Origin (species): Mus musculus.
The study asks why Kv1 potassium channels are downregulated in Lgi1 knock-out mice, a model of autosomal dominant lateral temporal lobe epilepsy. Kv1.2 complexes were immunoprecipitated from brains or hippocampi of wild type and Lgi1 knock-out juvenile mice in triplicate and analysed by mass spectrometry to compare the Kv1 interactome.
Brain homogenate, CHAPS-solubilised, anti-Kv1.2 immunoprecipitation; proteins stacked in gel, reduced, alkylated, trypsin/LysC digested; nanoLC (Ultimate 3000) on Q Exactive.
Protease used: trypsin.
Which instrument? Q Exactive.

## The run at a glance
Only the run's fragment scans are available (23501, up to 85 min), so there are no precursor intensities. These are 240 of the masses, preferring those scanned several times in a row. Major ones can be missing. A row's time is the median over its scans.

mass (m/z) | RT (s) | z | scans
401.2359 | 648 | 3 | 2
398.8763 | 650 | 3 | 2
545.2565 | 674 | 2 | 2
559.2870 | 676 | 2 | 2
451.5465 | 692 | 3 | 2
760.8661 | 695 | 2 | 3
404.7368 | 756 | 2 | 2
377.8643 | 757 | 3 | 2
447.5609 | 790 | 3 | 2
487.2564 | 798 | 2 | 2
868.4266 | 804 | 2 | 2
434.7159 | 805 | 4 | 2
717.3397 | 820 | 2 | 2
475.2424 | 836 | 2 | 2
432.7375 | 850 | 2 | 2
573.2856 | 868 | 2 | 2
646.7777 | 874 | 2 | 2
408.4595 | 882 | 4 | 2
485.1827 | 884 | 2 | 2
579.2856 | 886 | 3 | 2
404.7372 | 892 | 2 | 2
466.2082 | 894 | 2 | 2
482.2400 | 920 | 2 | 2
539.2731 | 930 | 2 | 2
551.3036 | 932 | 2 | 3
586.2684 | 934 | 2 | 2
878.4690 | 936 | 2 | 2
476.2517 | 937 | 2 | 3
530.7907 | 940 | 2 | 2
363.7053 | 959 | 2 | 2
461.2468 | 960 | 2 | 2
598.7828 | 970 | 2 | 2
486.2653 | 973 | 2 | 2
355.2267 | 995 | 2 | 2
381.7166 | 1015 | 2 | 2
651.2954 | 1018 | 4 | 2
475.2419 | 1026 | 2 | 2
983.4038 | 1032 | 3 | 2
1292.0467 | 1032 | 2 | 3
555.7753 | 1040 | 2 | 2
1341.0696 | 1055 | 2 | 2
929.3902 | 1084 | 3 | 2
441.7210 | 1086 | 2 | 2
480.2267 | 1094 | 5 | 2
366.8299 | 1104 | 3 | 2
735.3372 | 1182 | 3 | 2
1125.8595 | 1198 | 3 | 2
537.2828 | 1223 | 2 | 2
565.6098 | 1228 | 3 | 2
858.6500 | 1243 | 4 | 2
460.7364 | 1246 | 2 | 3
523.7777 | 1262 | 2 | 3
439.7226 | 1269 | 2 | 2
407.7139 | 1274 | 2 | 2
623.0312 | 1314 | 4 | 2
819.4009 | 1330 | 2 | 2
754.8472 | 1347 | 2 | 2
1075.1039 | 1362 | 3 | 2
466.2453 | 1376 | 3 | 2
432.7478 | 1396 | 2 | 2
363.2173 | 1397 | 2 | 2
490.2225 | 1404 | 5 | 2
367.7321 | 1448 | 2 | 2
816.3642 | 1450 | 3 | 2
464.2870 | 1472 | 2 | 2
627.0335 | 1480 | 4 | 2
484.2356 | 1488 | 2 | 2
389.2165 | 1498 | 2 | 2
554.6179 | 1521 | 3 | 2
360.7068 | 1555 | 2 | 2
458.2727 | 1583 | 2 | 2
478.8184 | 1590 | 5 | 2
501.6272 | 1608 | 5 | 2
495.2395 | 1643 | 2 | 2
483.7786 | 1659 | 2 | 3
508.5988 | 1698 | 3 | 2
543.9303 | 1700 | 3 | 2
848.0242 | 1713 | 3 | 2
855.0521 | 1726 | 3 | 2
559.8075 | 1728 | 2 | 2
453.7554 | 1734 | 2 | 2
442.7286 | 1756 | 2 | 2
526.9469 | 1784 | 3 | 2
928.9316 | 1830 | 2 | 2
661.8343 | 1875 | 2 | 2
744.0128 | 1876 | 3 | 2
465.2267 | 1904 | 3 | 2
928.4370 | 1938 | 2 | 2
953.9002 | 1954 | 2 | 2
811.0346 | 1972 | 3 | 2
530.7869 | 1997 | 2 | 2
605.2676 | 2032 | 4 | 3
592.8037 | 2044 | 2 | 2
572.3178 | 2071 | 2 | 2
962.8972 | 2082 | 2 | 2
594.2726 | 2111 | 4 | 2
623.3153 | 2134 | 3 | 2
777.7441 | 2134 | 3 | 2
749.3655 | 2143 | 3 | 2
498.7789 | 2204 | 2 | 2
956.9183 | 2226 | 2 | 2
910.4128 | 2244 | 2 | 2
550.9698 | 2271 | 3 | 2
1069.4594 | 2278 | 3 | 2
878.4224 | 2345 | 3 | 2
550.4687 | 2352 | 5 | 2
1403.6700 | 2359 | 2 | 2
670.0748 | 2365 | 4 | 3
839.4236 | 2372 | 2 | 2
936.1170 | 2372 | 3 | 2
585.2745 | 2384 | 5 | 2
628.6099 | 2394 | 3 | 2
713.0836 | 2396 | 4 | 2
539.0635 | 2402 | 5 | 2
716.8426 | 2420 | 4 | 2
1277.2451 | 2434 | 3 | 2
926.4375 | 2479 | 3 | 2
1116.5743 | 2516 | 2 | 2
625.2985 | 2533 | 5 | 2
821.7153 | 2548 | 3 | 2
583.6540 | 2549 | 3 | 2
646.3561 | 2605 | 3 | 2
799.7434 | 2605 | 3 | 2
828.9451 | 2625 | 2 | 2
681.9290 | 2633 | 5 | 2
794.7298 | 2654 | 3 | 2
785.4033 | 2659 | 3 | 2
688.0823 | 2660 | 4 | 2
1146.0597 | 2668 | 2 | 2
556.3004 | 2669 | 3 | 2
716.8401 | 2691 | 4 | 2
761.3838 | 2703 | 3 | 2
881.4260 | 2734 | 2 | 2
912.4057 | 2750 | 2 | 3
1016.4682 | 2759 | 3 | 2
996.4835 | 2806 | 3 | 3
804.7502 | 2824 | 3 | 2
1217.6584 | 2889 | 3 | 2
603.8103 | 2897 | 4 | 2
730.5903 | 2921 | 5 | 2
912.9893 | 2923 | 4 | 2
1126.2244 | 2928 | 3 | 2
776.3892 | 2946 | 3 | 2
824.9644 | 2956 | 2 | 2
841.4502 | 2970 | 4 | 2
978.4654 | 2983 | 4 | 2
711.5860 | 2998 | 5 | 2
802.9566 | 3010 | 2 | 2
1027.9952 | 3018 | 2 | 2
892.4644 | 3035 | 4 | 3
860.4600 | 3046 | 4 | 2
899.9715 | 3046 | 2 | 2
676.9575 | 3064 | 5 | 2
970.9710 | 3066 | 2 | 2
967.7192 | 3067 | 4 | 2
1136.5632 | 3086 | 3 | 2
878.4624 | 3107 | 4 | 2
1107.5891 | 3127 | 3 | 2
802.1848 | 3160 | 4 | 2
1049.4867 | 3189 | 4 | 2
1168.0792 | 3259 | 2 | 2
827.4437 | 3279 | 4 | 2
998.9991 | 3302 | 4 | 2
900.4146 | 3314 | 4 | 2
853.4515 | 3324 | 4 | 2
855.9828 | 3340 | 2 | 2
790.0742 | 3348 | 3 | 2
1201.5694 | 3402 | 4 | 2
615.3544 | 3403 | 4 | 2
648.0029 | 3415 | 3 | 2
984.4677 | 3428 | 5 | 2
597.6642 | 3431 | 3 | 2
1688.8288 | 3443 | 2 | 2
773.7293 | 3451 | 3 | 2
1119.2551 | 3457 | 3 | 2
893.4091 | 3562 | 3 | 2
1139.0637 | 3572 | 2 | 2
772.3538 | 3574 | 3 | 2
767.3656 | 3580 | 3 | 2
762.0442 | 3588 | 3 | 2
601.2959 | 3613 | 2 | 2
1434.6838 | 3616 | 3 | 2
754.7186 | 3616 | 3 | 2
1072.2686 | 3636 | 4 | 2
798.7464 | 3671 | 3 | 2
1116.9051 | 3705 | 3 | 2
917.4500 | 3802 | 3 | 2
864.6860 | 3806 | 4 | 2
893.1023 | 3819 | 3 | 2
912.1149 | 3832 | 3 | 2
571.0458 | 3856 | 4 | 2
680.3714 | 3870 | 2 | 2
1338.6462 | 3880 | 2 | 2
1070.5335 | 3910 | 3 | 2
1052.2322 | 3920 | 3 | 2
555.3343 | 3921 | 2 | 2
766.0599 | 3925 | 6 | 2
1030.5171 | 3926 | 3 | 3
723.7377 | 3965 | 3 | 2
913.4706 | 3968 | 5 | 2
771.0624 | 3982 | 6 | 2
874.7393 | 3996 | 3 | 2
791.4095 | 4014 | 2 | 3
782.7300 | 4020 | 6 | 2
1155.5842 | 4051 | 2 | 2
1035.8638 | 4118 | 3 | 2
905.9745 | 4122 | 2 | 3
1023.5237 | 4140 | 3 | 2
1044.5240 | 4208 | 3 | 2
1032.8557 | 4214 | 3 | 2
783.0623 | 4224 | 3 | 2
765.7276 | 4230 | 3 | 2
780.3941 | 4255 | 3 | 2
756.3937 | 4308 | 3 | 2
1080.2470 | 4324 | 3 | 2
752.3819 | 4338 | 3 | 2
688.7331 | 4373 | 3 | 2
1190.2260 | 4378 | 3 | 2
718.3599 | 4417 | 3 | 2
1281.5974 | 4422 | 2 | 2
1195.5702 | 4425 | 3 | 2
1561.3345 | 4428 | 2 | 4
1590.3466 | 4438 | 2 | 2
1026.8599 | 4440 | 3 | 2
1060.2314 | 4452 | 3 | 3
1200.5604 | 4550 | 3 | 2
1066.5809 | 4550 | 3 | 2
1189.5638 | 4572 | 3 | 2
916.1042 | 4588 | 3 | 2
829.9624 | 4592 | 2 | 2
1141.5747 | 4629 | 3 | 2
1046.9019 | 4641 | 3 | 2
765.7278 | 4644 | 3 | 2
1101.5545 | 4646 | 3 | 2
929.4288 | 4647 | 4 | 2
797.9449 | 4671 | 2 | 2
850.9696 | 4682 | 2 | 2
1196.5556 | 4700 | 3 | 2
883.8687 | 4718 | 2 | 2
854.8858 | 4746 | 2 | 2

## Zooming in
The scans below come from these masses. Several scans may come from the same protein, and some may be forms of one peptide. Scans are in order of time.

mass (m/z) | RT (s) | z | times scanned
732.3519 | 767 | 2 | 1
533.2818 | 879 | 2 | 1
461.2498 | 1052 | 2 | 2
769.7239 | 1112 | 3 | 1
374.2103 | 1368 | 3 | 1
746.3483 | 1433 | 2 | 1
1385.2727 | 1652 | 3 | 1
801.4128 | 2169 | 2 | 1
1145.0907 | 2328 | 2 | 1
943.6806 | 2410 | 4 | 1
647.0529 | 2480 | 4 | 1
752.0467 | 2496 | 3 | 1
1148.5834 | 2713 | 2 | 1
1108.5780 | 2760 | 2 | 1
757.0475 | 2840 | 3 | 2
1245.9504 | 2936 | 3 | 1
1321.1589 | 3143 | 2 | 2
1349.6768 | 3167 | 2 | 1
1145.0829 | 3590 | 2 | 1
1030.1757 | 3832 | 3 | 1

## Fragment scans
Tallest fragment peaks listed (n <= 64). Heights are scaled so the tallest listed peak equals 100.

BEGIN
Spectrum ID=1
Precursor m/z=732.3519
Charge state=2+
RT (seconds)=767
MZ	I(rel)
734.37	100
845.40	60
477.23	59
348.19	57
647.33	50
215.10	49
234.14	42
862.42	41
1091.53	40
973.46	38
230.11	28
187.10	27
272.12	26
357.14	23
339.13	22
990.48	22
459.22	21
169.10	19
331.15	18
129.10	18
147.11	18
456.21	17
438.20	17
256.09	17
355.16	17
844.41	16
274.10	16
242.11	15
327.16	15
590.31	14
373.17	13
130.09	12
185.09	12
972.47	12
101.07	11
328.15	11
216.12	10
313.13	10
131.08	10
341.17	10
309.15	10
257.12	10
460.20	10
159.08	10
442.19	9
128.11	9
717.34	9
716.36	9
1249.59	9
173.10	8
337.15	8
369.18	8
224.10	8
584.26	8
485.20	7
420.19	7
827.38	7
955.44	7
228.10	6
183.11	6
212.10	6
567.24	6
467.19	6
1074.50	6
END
Candidates, best first:
1. VDGTTQQSGIENSK, 0.99
Ion assignments:
y1	147.11
y2	234.14
y3	348.19
y4	477.23
y5	590.31
y6	647.33
y7	734.37
y8	862.42
y9	990.48
y10	1091.53
y12	1249.59
b2	215.10
b3	272.12
b4	373.17
y4-H2O	459.22
y4-NH3	460.20
y7-H2O	716.36
y7-NH3	717.34
y8-H2O	844.41
y8-NH3	845.40
y9-H2O	972.47
y9-NH3	973.46
y10-NH3	1074.50
b4-H2O	355.16
b5-H2O	456.21
b6-H2O	584.26
int GT-CO	131.08
int GT	159.08
int TQ-H2O	212.10
int TQ	230.11
int DGT-H2O	256.09
int DGT	274.10
immonium Q	101.07

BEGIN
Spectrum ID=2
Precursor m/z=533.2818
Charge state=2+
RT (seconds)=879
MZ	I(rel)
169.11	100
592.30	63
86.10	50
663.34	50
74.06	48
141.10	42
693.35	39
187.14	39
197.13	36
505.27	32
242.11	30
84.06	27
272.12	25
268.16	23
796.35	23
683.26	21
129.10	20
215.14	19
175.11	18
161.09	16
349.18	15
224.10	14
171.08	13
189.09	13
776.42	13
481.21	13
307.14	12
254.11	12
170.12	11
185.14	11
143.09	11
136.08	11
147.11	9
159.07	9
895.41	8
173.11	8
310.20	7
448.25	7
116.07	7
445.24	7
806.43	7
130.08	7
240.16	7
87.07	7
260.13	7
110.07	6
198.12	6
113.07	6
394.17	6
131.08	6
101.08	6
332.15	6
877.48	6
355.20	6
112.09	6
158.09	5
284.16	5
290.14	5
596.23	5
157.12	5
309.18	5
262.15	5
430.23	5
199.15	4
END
Candidates, best first:
1. TSTLASGVSSR, 0.75
Ion assignments:
y2	262.15
y3	349.18
y4	448.25
y5	505.27
y6	592.30
y7	663.34
y8	776.42
y9	877.48
b2	189.09
b3	290.14
y1-NH3	158.09
y3-NH3	332.15
b2-H2O	171.08
b3-H2O	272.12
a1	74.06
a2	161.09
immonium L/I	86.10
immonium R-NH3	112.09

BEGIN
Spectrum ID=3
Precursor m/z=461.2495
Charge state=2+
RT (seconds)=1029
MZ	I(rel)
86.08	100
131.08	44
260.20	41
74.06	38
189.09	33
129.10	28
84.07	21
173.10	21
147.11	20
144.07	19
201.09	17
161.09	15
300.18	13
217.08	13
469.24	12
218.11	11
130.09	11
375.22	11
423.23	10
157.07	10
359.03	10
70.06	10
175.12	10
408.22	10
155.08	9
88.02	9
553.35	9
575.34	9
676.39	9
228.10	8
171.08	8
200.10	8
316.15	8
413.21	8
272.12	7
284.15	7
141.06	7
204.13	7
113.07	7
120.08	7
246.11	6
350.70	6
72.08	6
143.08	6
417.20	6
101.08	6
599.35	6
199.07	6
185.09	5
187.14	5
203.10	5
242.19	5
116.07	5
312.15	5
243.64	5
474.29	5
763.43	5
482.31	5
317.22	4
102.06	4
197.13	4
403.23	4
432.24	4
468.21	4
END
Candidates, best first: unidentified

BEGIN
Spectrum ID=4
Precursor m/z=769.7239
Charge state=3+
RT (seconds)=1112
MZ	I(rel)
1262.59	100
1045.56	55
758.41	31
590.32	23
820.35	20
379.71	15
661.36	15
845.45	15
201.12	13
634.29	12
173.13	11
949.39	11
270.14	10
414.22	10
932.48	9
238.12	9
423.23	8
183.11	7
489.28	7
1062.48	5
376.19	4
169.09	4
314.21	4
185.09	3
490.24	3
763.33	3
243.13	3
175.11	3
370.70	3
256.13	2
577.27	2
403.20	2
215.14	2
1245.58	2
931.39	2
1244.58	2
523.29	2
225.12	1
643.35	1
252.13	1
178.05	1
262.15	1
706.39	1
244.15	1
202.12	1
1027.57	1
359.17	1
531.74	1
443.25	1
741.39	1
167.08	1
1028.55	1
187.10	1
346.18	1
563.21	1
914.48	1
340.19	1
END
Candidates, best first: not identified

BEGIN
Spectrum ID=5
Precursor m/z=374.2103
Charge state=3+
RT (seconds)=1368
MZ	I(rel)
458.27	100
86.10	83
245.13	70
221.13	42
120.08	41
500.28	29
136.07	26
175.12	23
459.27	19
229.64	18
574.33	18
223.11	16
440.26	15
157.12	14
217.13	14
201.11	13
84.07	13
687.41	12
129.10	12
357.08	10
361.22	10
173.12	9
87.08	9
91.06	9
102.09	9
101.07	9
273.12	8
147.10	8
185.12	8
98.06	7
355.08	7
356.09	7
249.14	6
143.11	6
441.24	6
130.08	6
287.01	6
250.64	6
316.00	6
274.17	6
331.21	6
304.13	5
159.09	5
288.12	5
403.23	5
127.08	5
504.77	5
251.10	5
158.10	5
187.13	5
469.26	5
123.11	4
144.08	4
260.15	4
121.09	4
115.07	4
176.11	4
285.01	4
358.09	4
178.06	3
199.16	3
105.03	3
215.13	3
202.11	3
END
Candidates, best first:
1. VNGYIPSKSR, 0.85
Protein: Contactin-5 (Cntn5, P68500)
Ion assignments:
y1	175.12
y5	574.33
y6	687.41
y2-NH3	245.13
y4-H2O	459.27
immonium L/I	86.10
immonium Y	136.07

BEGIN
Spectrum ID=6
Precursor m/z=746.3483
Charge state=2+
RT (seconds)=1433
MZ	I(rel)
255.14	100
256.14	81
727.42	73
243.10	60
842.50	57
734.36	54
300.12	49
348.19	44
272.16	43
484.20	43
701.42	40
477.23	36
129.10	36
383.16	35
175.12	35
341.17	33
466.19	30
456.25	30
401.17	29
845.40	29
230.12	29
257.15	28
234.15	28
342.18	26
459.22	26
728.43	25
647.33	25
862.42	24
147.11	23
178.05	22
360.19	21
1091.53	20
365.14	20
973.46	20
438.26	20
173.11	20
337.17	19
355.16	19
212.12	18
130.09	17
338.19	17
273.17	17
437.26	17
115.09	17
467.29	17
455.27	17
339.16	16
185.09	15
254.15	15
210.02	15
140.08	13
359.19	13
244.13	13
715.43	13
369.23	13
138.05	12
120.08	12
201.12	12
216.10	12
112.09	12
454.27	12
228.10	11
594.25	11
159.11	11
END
Relative to scan 1, this peptide measures about 27.99 Da heavier. Shared peaks include scan 1's y1, y2, y3, y4, y6, y7, y8 and y10. Shifted by that mass: scan 1's b2 to 243.10, b3 to 300.12, b4 to 401.17.
Candidates, best first:
1. [Formyl]-VDGTTQQSGIENSK, 0.90
Ion assignments:
y1	147.11
y2	234.15
y3	348.19
y4	477.23
y6	647.33
y7	734.36
y8	862.42
y10	1091.53
b2	243.10
b3	300.12
b4	401.17
y1-H2O	129.10
y1-NH3	130.09
y4-H2O	459.22
y8-NH3	845.40
y9-NH3	973.46
b4-H2O	383.16
b5-H2O	484.20

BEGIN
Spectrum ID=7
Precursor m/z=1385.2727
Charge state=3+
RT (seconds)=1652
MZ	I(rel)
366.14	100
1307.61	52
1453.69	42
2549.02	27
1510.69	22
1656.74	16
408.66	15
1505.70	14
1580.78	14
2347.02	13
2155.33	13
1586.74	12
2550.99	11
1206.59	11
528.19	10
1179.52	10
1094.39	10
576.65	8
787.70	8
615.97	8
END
Candidates, best first: no confident match

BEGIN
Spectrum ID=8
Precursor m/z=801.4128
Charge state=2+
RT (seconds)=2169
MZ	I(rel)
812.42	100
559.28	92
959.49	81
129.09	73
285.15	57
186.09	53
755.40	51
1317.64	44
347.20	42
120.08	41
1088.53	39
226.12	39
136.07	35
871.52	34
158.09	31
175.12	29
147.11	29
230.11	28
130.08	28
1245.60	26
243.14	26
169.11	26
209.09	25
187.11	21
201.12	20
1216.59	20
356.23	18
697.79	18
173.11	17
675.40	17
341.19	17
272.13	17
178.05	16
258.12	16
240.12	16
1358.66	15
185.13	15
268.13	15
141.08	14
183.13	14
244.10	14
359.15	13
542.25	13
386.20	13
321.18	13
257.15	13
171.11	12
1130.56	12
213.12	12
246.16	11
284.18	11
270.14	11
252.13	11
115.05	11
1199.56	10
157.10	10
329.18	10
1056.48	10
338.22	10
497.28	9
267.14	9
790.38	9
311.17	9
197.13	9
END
Candidates, best first:
1. NAVTQEFGPVPDTAR, 0.90
Protein: Aconitate hydratase, mitochondrial (Aco2, Q99KI0)
Ion assignments:
y1	175.12
y3	347.20
y5	559.28
y7	755.40
y8	812.42
y9	959.49
y10	1088.53
y11	1216.59
y12	1317.64
b2	186.09
b3	285.15
b4	386.20
y5-NH3	542.25
y11-NH3	1199.56
a2	158.09
int PV	197.13
int VT	201.12
int TQ	230.11
int VTQ-H2O	311.17
int VTQ	329.18
int TQE	359.15
immonium F	120.08

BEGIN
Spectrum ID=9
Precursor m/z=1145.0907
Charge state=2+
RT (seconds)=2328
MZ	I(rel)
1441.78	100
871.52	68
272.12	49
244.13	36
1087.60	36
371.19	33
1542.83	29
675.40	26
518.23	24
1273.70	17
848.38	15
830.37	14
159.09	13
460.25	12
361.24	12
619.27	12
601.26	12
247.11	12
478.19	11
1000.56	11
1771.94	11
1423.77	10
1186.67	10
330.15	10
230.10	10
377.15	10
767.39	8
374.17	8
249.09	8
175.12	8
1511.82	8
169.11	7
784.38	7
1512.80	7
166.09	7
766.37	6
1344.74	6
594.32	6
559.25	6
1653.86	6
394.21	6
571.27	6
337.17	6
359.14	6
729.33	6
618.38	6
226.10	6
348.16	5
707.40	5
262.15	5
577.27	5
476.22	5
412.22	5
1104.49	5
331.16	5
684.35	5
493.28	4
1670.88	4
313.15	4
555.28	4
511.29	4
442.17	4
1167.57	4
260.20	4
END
Candidates, best first:
1. [Carbamidomethyl]-DVVM[Oxidation]TQTPASVSEPVGGTVTIK, 0.55
2. D[Carbamidomethyl]VVM[Oxidation]TQTPASVSEPVGGTVTIK, 0.20
Ion assignments, taking the likeliest candidate:
y2	260.20
y3	361.24
y6	618.38
y7	675.40
y9	871.52
y10	1000.56
y11	1087.60
y12	1186.67
y13	1273.70
y14	1344.74
y15	1441.78
y16	1542.83
y17	1670.88
y18	1771.94
b2	272.12
b3	371.19
b4	518.23
b5	619.27
b7	848.38
y15-H2O	1423.77
y17-NH3	1653.86
b5-CH4SO	555.28
b5-H2O	601.26
b6-H2O	729.33
b7-CH4SO	784.38
b7-H2O	830.37
a2	244.13
int VM[Oxidation]	247.11
int M[Oxidation]T	249.09
int TQT-H2O	313.15
int VM[Oxidation]T-H2O	330.15
int TQT	331.16
int VM[Oxidation]T	348.16
int M[Oxidation]TQ-H2O	359.14
int M[Oxidation]TQ	377.15
int PVGGT	412.22
int VM[Oxidation]TQ	476.22
int M[Oxidation]TQT	478.19
int PVGGTV	511.29
int PASVSE	571.27

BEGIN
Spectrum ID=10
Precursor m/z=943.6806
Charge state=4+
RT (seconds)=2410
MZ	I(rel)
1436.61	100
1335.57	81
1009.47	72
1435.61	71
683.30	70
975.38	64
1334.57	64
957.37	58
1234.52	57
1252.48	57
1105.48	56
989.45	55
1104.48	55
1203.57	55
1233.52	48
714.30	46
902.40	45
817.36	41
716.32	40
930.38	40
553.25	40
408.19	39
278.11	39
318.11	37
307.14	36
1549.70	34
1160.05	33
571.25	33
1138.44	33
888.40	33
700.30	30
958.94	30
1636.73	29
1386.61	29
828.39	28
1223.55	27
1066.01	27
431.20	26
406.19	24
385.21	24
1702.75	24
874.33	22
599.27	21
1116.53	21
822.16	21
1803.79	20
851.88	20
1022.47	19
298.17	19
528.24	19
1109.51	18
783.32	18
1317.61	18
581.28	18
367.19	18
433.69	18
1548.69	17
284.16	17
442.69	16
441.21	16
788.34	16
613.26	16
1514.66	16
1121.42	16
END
Candidates, best first: unassigned

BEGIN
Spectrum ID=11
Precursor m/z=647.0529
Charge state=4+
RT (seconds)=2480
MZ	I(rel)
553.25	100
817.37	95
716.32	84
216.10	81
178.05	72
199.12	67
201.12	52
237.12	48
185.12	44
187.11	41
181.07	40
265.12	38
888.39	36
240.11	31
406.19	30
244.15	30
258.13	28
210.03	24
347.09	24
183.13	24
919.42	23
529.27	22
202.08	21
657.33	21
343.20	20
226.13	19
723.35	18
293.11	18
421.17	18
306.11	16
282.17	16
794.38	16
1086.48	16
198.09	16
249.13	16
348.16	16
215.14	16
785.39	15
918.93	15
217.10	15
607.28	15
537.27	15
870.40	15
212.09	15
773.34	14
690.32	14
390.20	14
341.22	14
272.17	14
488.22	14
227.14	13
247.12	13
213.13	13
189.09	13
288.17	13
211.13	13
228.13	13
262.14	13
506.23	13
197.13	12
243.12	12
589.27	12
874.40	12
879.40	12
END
Candidates, best first:
1. SQYEQLAEQN[Deamidated]RKDAEAWFNEK, 0.55
2. SQYEQLAEQ[Deamidated]NRKDAEAWFNEK, 0.15
Protein: Keratin, type I cytoskeletal 10 (KRT10, P13645, Homo sapiens) (or a close relative), a common contaminant, if the peptide is right
Ion assignments, taking the likeliest candidate:
y3	390.20
y4	537.27
y6	794.38
y14 3+	589.27
y15 2+	918.93
b2	216.10
y14-H2O 2+	874.40
b2-H2O	198.09
y15 2+ iso1	919.42

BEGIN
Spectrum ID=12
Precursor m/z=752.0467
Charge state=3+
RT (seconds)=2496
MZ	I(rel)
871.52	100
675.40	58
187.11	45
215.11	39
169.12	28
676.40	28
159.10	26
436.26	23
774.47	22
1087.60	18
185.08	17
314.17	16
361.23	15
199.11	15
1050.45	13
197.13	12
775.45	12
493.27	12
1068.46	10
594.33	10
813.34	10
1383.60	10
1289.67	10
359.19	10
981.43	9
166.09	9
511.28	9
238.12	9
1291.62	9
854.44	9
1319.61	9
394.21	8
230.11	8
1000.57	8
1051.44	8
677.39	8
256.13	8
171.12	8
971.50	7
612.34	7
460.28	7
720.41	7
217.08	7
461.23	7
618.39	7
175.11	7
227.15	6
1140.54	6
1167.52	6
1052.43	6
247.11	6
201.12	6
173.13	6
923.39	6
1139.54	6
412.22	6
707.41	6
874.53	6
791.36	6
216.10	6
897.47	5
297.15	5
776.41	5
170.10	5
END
Candidates, best first: unidentified

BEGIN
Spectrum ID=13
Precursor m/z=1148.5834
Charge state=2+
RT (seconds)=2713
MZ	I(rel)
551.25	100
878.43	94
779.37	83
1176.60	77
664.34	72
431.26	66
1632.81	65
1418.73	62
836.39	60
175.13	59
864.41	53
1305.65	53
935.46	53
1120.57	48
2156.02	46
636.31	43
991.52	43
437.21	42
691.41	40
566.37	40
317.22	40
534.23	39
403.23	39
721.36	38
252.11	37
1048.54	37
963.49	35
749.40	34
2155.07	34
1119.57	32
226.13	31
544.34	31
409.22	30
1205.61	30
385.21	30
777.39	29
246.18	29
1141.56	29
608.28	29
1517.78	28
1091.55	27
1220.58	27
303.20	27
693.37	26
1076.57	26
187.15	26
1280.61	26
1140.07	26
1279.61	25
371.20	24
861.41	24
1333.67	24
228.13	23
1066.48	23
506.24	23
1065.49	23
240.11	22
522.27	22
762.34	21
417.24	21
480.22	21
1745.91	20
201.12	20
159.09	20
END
Candidates, best first:
1. NKDGHINVQE[Carbamidomethyl]LGDVM[Oxidation]KQLGK, 0.25
2. NKDGHINVQELGD[Carbamidomethyl]VM[Oxidation]KQLGK, 0.10
Protein: Calm5 protein (Calm5, B9EI00), if the peptide is right
Ion assignments, taking the likeliest candidate:
y3	317.22
y9	991.52
y12	1418.73
y13	1517.78
y19 2+	1091.55
b7	779.37
b8	878.43
b11	1305.65
b5-H2O	534.23
b7-NH3	762.34
b8-NH3	861.41
precursor-NH3 2+	1140.07

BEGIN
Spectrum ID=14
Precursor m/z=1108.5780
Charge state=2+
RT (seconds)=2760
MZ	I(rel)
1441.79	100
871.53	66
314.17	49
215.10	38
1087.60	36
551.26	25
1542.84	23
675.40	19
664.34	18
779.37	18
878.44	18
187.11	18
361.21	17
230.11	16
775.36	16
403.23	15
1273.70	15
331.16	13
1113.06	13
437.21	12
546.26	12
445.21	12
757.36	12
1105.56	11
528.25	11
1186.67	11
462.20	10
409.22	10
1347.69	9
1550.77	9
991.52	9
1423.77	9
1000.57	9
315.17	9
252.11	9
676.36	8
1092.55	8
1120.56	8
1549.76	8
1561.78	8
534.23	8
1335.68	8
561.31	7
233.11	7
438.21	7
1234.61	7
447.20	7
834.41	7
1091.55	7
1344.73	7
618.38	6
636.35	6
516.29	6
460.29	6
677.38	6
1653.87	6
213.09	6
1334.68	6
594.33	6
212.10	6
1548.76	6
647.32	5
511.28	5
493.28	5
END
Candidates, best first:
1. DVVMTQTPASVSEPVGGTVTIK, 0.99
Ion assignments:
y7	675.40
y9	871.53
y10	1000.57
y11	1087.60
y12	1186.67
y13	1273.70
y14	1344.73
y15	1441.79
y16	1542.84
b2	215.10
b3	314.17
b4	445.21
b5	546.26
b7	775.36
y15-H2O	1423.77
y17-NH3	1653.87
b5-H2O	528.25
b7-H2O	757.36
a2	187.11
int TQ-H2O	212.10
int TQ	230.11
int VGGT	315.17
int TQT	331.16
int MTQT	462.20

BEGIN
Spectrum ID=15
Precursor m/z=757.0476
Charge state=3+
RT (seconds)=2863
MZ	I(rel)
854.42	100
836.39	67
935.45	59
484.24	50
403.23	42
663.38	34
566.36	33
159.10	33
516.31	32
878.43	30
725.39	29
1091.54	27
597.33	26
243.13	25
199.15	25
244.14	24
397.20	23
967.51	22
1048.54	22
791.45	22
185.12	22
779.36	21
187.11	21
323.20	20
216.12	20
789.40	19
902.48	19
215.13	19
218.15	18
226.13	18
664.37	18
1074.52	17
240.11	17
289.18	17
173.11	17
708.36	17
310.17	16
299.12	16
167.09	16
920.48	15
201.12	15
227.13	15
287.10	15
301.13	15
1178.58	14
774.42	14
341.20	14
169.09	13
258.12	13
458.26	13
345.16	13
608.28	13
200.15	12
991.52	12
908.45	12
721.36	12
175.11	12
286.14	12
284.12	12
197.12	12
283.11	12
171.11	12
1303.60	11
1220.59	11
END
Candidates, best first:
1. SKELTTEID[Carbamidomethyl]NNIEQISSYK, 0.90
Protein: Keratin, type I cytoskeletal 10 (KRT10, P13645, Homo sapiens) (or a close relative), a common contaminant
Ion assignments:
y2	310.17
y3	397.20
y4	484.24
y5	597.33
y6	725.39
y7	854.42
y8	967.51
y18 2+	1091.54
b4	458.26
b7	789.40
b8	902.48
b9	1074.52
b12 2+	708.36
y10-NH3	1178.58

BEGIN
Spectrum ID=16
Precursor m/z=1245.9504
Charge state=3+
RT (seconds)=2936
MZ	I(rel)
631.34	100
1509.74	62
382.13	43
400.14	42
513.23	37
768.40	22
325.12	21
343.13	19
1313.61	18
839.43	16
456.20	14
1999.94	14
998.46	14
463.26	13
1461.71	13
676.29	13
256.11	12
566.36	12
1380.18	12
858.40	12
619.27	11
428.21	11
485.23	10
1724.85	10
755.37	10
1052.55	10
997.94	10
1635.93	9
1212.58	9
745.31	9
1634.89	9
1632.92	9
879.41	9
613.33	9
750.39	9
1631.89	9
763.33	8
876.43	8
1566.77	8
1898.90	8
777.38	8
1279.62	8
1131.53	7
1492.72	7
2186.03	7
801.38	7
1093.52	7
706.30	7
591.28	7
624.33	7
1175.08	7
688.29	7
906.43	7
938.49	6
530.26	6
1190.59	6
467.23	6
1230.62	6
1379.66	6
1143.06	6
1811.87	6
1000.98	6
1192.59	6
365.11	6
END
Candidates, best first:
1. SVRQSSGLYSLSSVVSVTSSSQPVTC[Carbamidomethyl]NVAHPATNTK, 0.99
Ion assignments:
y4	463.26
y6	631.34
y7	768.40
y8	839.43
y9	938.49
y10	1052.55
y11	1212.58
y12	1313.61
y14	1509.74
y14 2+	755.37
y16	1724.85
y17	1811.87
y17 2+	906.43
y18	1898.90
y19	1999.94
y21	2186.03
y21 2+	1093.52
y22 2+	1143.06
y23 2+	1192.59
y25 2+	1279.62
y27 2+	1379.66
y6-H2O	613.33
y7-H2O	750.39
y14-NH3	1492.72
b12-H2O 2+	624.33
int PATNT	485.23

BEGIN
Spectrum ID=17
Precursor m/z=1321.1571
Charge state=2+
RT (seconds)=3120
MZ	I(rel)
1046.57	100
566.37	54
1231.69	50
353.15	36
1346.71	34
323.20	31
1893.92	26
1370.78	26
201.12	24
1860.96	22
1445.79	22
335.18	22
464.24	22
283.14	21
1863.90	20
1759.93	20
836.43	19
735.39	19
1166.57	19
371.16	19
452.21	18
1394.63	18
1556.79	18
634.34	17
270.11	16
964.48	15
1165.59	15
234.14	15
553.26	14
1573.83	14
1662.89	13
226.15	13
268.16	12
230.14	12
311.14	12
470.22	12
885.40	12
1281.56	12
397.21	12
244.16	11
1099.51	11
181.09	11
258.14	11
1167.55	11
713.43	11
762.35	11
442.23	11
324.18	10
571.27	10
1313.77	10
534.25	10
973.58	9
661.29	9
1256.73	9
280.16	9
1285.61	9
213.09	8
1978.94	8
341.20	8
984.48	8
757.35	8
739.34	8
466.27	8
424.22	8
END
Candidates, best first:
1. YFPDGTVTWQVDGKPLTTGIETSK at M+1, 0.90
Ion assignments:
y2	234.14
y4	464.24
y6	634.34
y7	735.39
y8	836.43
y10	1046.57
y12	1231.69
y13	1346.71
y14	1445.79
y15	1573.83
y16	1759.93
y17	1860.96
y22 2+	1165.59
b2	311.14
y15-NH3	1556.79
b7-H2O	762.35
a2	283.14
int GTV	258.14
int PDG	270.11
int PDGTVT	571.27

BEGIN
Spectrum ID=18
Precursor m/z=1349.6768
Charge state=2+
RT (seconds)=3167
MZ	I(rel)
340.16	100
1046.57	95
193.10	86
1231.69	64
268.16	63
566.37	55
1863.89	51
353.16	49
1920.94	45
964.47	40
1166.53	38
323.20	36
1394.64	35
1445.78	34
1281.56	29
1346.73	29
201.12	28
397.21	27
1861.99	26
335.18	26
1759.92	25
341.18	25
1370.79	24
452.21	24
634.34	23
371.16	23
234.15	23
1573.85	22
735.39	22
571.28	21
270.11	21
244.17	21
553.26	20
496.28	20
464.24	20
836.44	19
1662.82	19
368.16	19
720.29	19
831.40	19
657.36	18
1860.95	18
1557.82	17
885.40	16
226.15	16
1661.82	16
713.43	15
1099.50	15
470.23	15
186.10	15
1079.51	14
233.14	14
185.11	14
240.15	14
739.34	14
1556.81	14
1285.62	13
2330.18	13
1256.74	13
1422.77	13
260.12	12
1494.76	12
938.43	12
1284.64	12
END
Candidates, best first:
1. [Carbamidomethyl]-YFPDGTVTWEVDGKPLTTGIETSK, 0.70
Ion assignments:
y2	234.15
y4	464.24
y6	634.34
y7	735.39
y8	836.44
y10	1046.57
y12	1231.69
y13	1346.73
y14	1445.78
b2	368.16
b8	938.43
y15-H2O	1556.81
y15-NH3	1557.82
b6-H2O	720.29
a1	193.10
a2	340.16
int TTG	260.12
int PDG	270.11
int PDGT	371.16
int PDGTV	470.23
int PDGTVT	571.28

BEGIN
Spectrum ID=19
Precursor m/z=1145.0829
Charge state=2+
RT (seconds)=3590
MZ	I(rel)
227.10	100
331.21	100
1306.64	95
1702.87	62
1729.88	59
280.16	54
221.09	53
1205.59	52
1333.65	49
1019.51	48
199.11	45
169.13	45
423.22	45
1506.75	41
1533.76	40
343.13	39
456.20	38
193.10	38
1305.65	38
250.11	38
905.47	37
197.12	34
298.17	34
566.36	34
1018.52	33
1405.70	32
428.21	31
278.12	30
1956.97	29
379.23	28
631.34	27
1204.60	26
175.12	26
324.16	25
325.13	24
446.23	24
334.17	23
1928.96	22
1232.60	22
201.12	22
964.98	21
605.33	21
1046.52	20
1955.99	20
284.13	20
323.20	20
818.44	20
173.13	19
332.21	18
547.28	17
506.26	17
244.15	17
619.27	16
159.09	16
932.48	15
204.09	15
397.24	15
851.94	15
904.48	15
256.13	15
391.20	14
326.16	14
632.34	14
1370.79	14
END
Candidates, best first:
1. GYLPEPVTVTWNS[Formyl]GTLTNGVR, 0.30
2. GYLPEPVTVT[Formyl]WNSGTLTNGVR, 0.15
3. GYLPEPVT[Formyl]VTWNSGTLTNGVR, 0.15
4. GYLPEPVTVTWNSGT[Formyl]LTNGVR, 0.15
Ion assignments, taking the likeliest candidate:
y1	175.12
y3	331.21
y9	932.48
y10	1046.52
y11	1232.60
y12	1333.65
y14	1533.76
y16	1729.88
y18	1955.99
b2	221.09
b3	334.17
a2	193.10
int PVT-H2O	280.16
int PVT	298.17
int PVTV	397.24
int PEPV	423.22
immonium W	159.09

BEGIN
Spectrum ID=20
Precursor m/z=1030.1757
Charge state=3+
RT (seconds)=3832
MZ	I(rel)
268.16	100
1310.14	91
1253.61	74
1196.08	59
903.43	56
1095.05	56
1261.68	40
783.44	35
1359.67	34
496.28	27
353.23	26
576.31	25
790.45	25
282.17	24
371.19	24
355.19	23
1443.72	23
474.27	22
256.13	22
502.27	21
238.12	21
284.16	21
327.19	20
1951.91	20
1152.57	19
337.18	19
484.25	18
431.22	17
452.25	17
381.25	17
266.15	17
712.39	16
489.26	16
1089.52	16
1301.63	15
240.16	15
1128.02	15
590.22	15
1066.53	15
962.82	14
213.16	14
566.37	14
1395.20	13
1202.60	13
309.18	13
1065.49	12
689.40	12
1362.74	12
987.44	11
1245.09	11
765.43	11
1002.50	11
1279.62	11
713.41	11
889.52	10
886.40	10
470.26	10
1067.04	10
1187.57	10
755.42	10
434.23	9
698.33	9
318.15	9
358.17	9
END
Candidates, best first:
1. TTPAVLDSDGSYFLYNK[Methyl]LSVPTSEWQR, 0.80
Ion assignments:
y3	489.26
y7	903.43
y8	1002.50
y9	1089.52
y10	1202.60
y17 2+	1066.53
y18 2+	1095.05
y19 2+	1152.57
y20 2+	1196.08
y21 2+	1253.61
y22 2+	1310.14
y23 2+	1359.67
y24 2+	1395.20
y25 2+	1443.72
y25 3+	962.82
b4	371.19
b5	470.26
y7-NH3	886.40
y20-NH3 2+	1187.57
y21-NH3 2+	1245.09
y22-NH3 2+	1301.63
b5-H2O	452.25
int SVP-H2O	266.15
int PAV	268.16
int SVP	284.16
int PAVL	381.25
int PAVLD	496.28

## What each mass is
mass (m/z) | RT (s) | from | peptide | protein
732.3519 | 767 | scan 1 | VDGTTQQSGIENSK | -
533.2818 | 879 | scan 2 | TSTLASGVSSR (uncertain) | -
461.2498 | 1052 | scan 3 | unknown | -
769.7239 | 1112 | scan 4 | unknown | -
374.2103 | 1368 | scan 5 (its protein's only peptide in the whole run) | VNGYIPSKSR | Cntn5 (rests on one peptide)
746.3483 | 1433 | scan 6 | [Formyl]-VDGTTQQSGIENSK | -
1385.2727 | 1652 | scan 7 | unknown | -
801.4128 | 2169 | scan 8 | NAVTQEFGPVPDTAR | Aco2
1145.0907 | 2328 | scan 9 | [Carbamidomethyl]-DVVM[Oxidation]TQTPASVSEPVGGTVTIK (uncertain) | -
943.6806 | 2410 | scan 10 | unknown | -
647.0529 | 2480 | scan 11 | SQYEQLAEQN[Deamidated]RKDAEAWFNEK (uncertain) | KRT10 of Homo sapiens (or a close relative), a contaminant, if the peptide is right
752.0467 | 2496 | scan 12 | unknown | -
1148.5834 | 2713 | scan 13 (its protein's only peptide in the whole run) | NKDGHINVQE[Carbamidomethyl]LGDVM[Oxidation]KQLGK (only a guess) | Calm5, if the peptide is right (rests on one peptide)
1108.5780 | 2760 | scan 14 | DVVMTQTPASVSEPVGGTVTIK | -
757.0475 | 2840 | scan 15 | SKELTTEID[Carbamidomethyl]NNIEQISSYK | KRT10 of Homo sapiens (or a close relative), a contaminant
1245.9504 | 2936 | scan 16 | SVRQSSGLYSLSSVVSVTSSSQPVTC[Carbamidomethyl]NVAHPATNTK | -
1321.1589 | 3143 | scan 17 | YFPDGTVTWQVDGKPLTTGIETSK at M+1 | -
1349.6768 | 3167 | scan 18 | [Carbamidomethyl]-YFPDGTVTWEVDGKPLTTGIETSK (uncertain) | -
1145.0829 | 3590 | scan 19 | GYLPEPVTVTWNS[Formyl]GTLTNGVR (only a guess) | -
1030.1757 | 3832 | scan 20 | TTPAVLDSDGSYFLYNK[Methyl]LSVPTSEWQR (uncertain) | -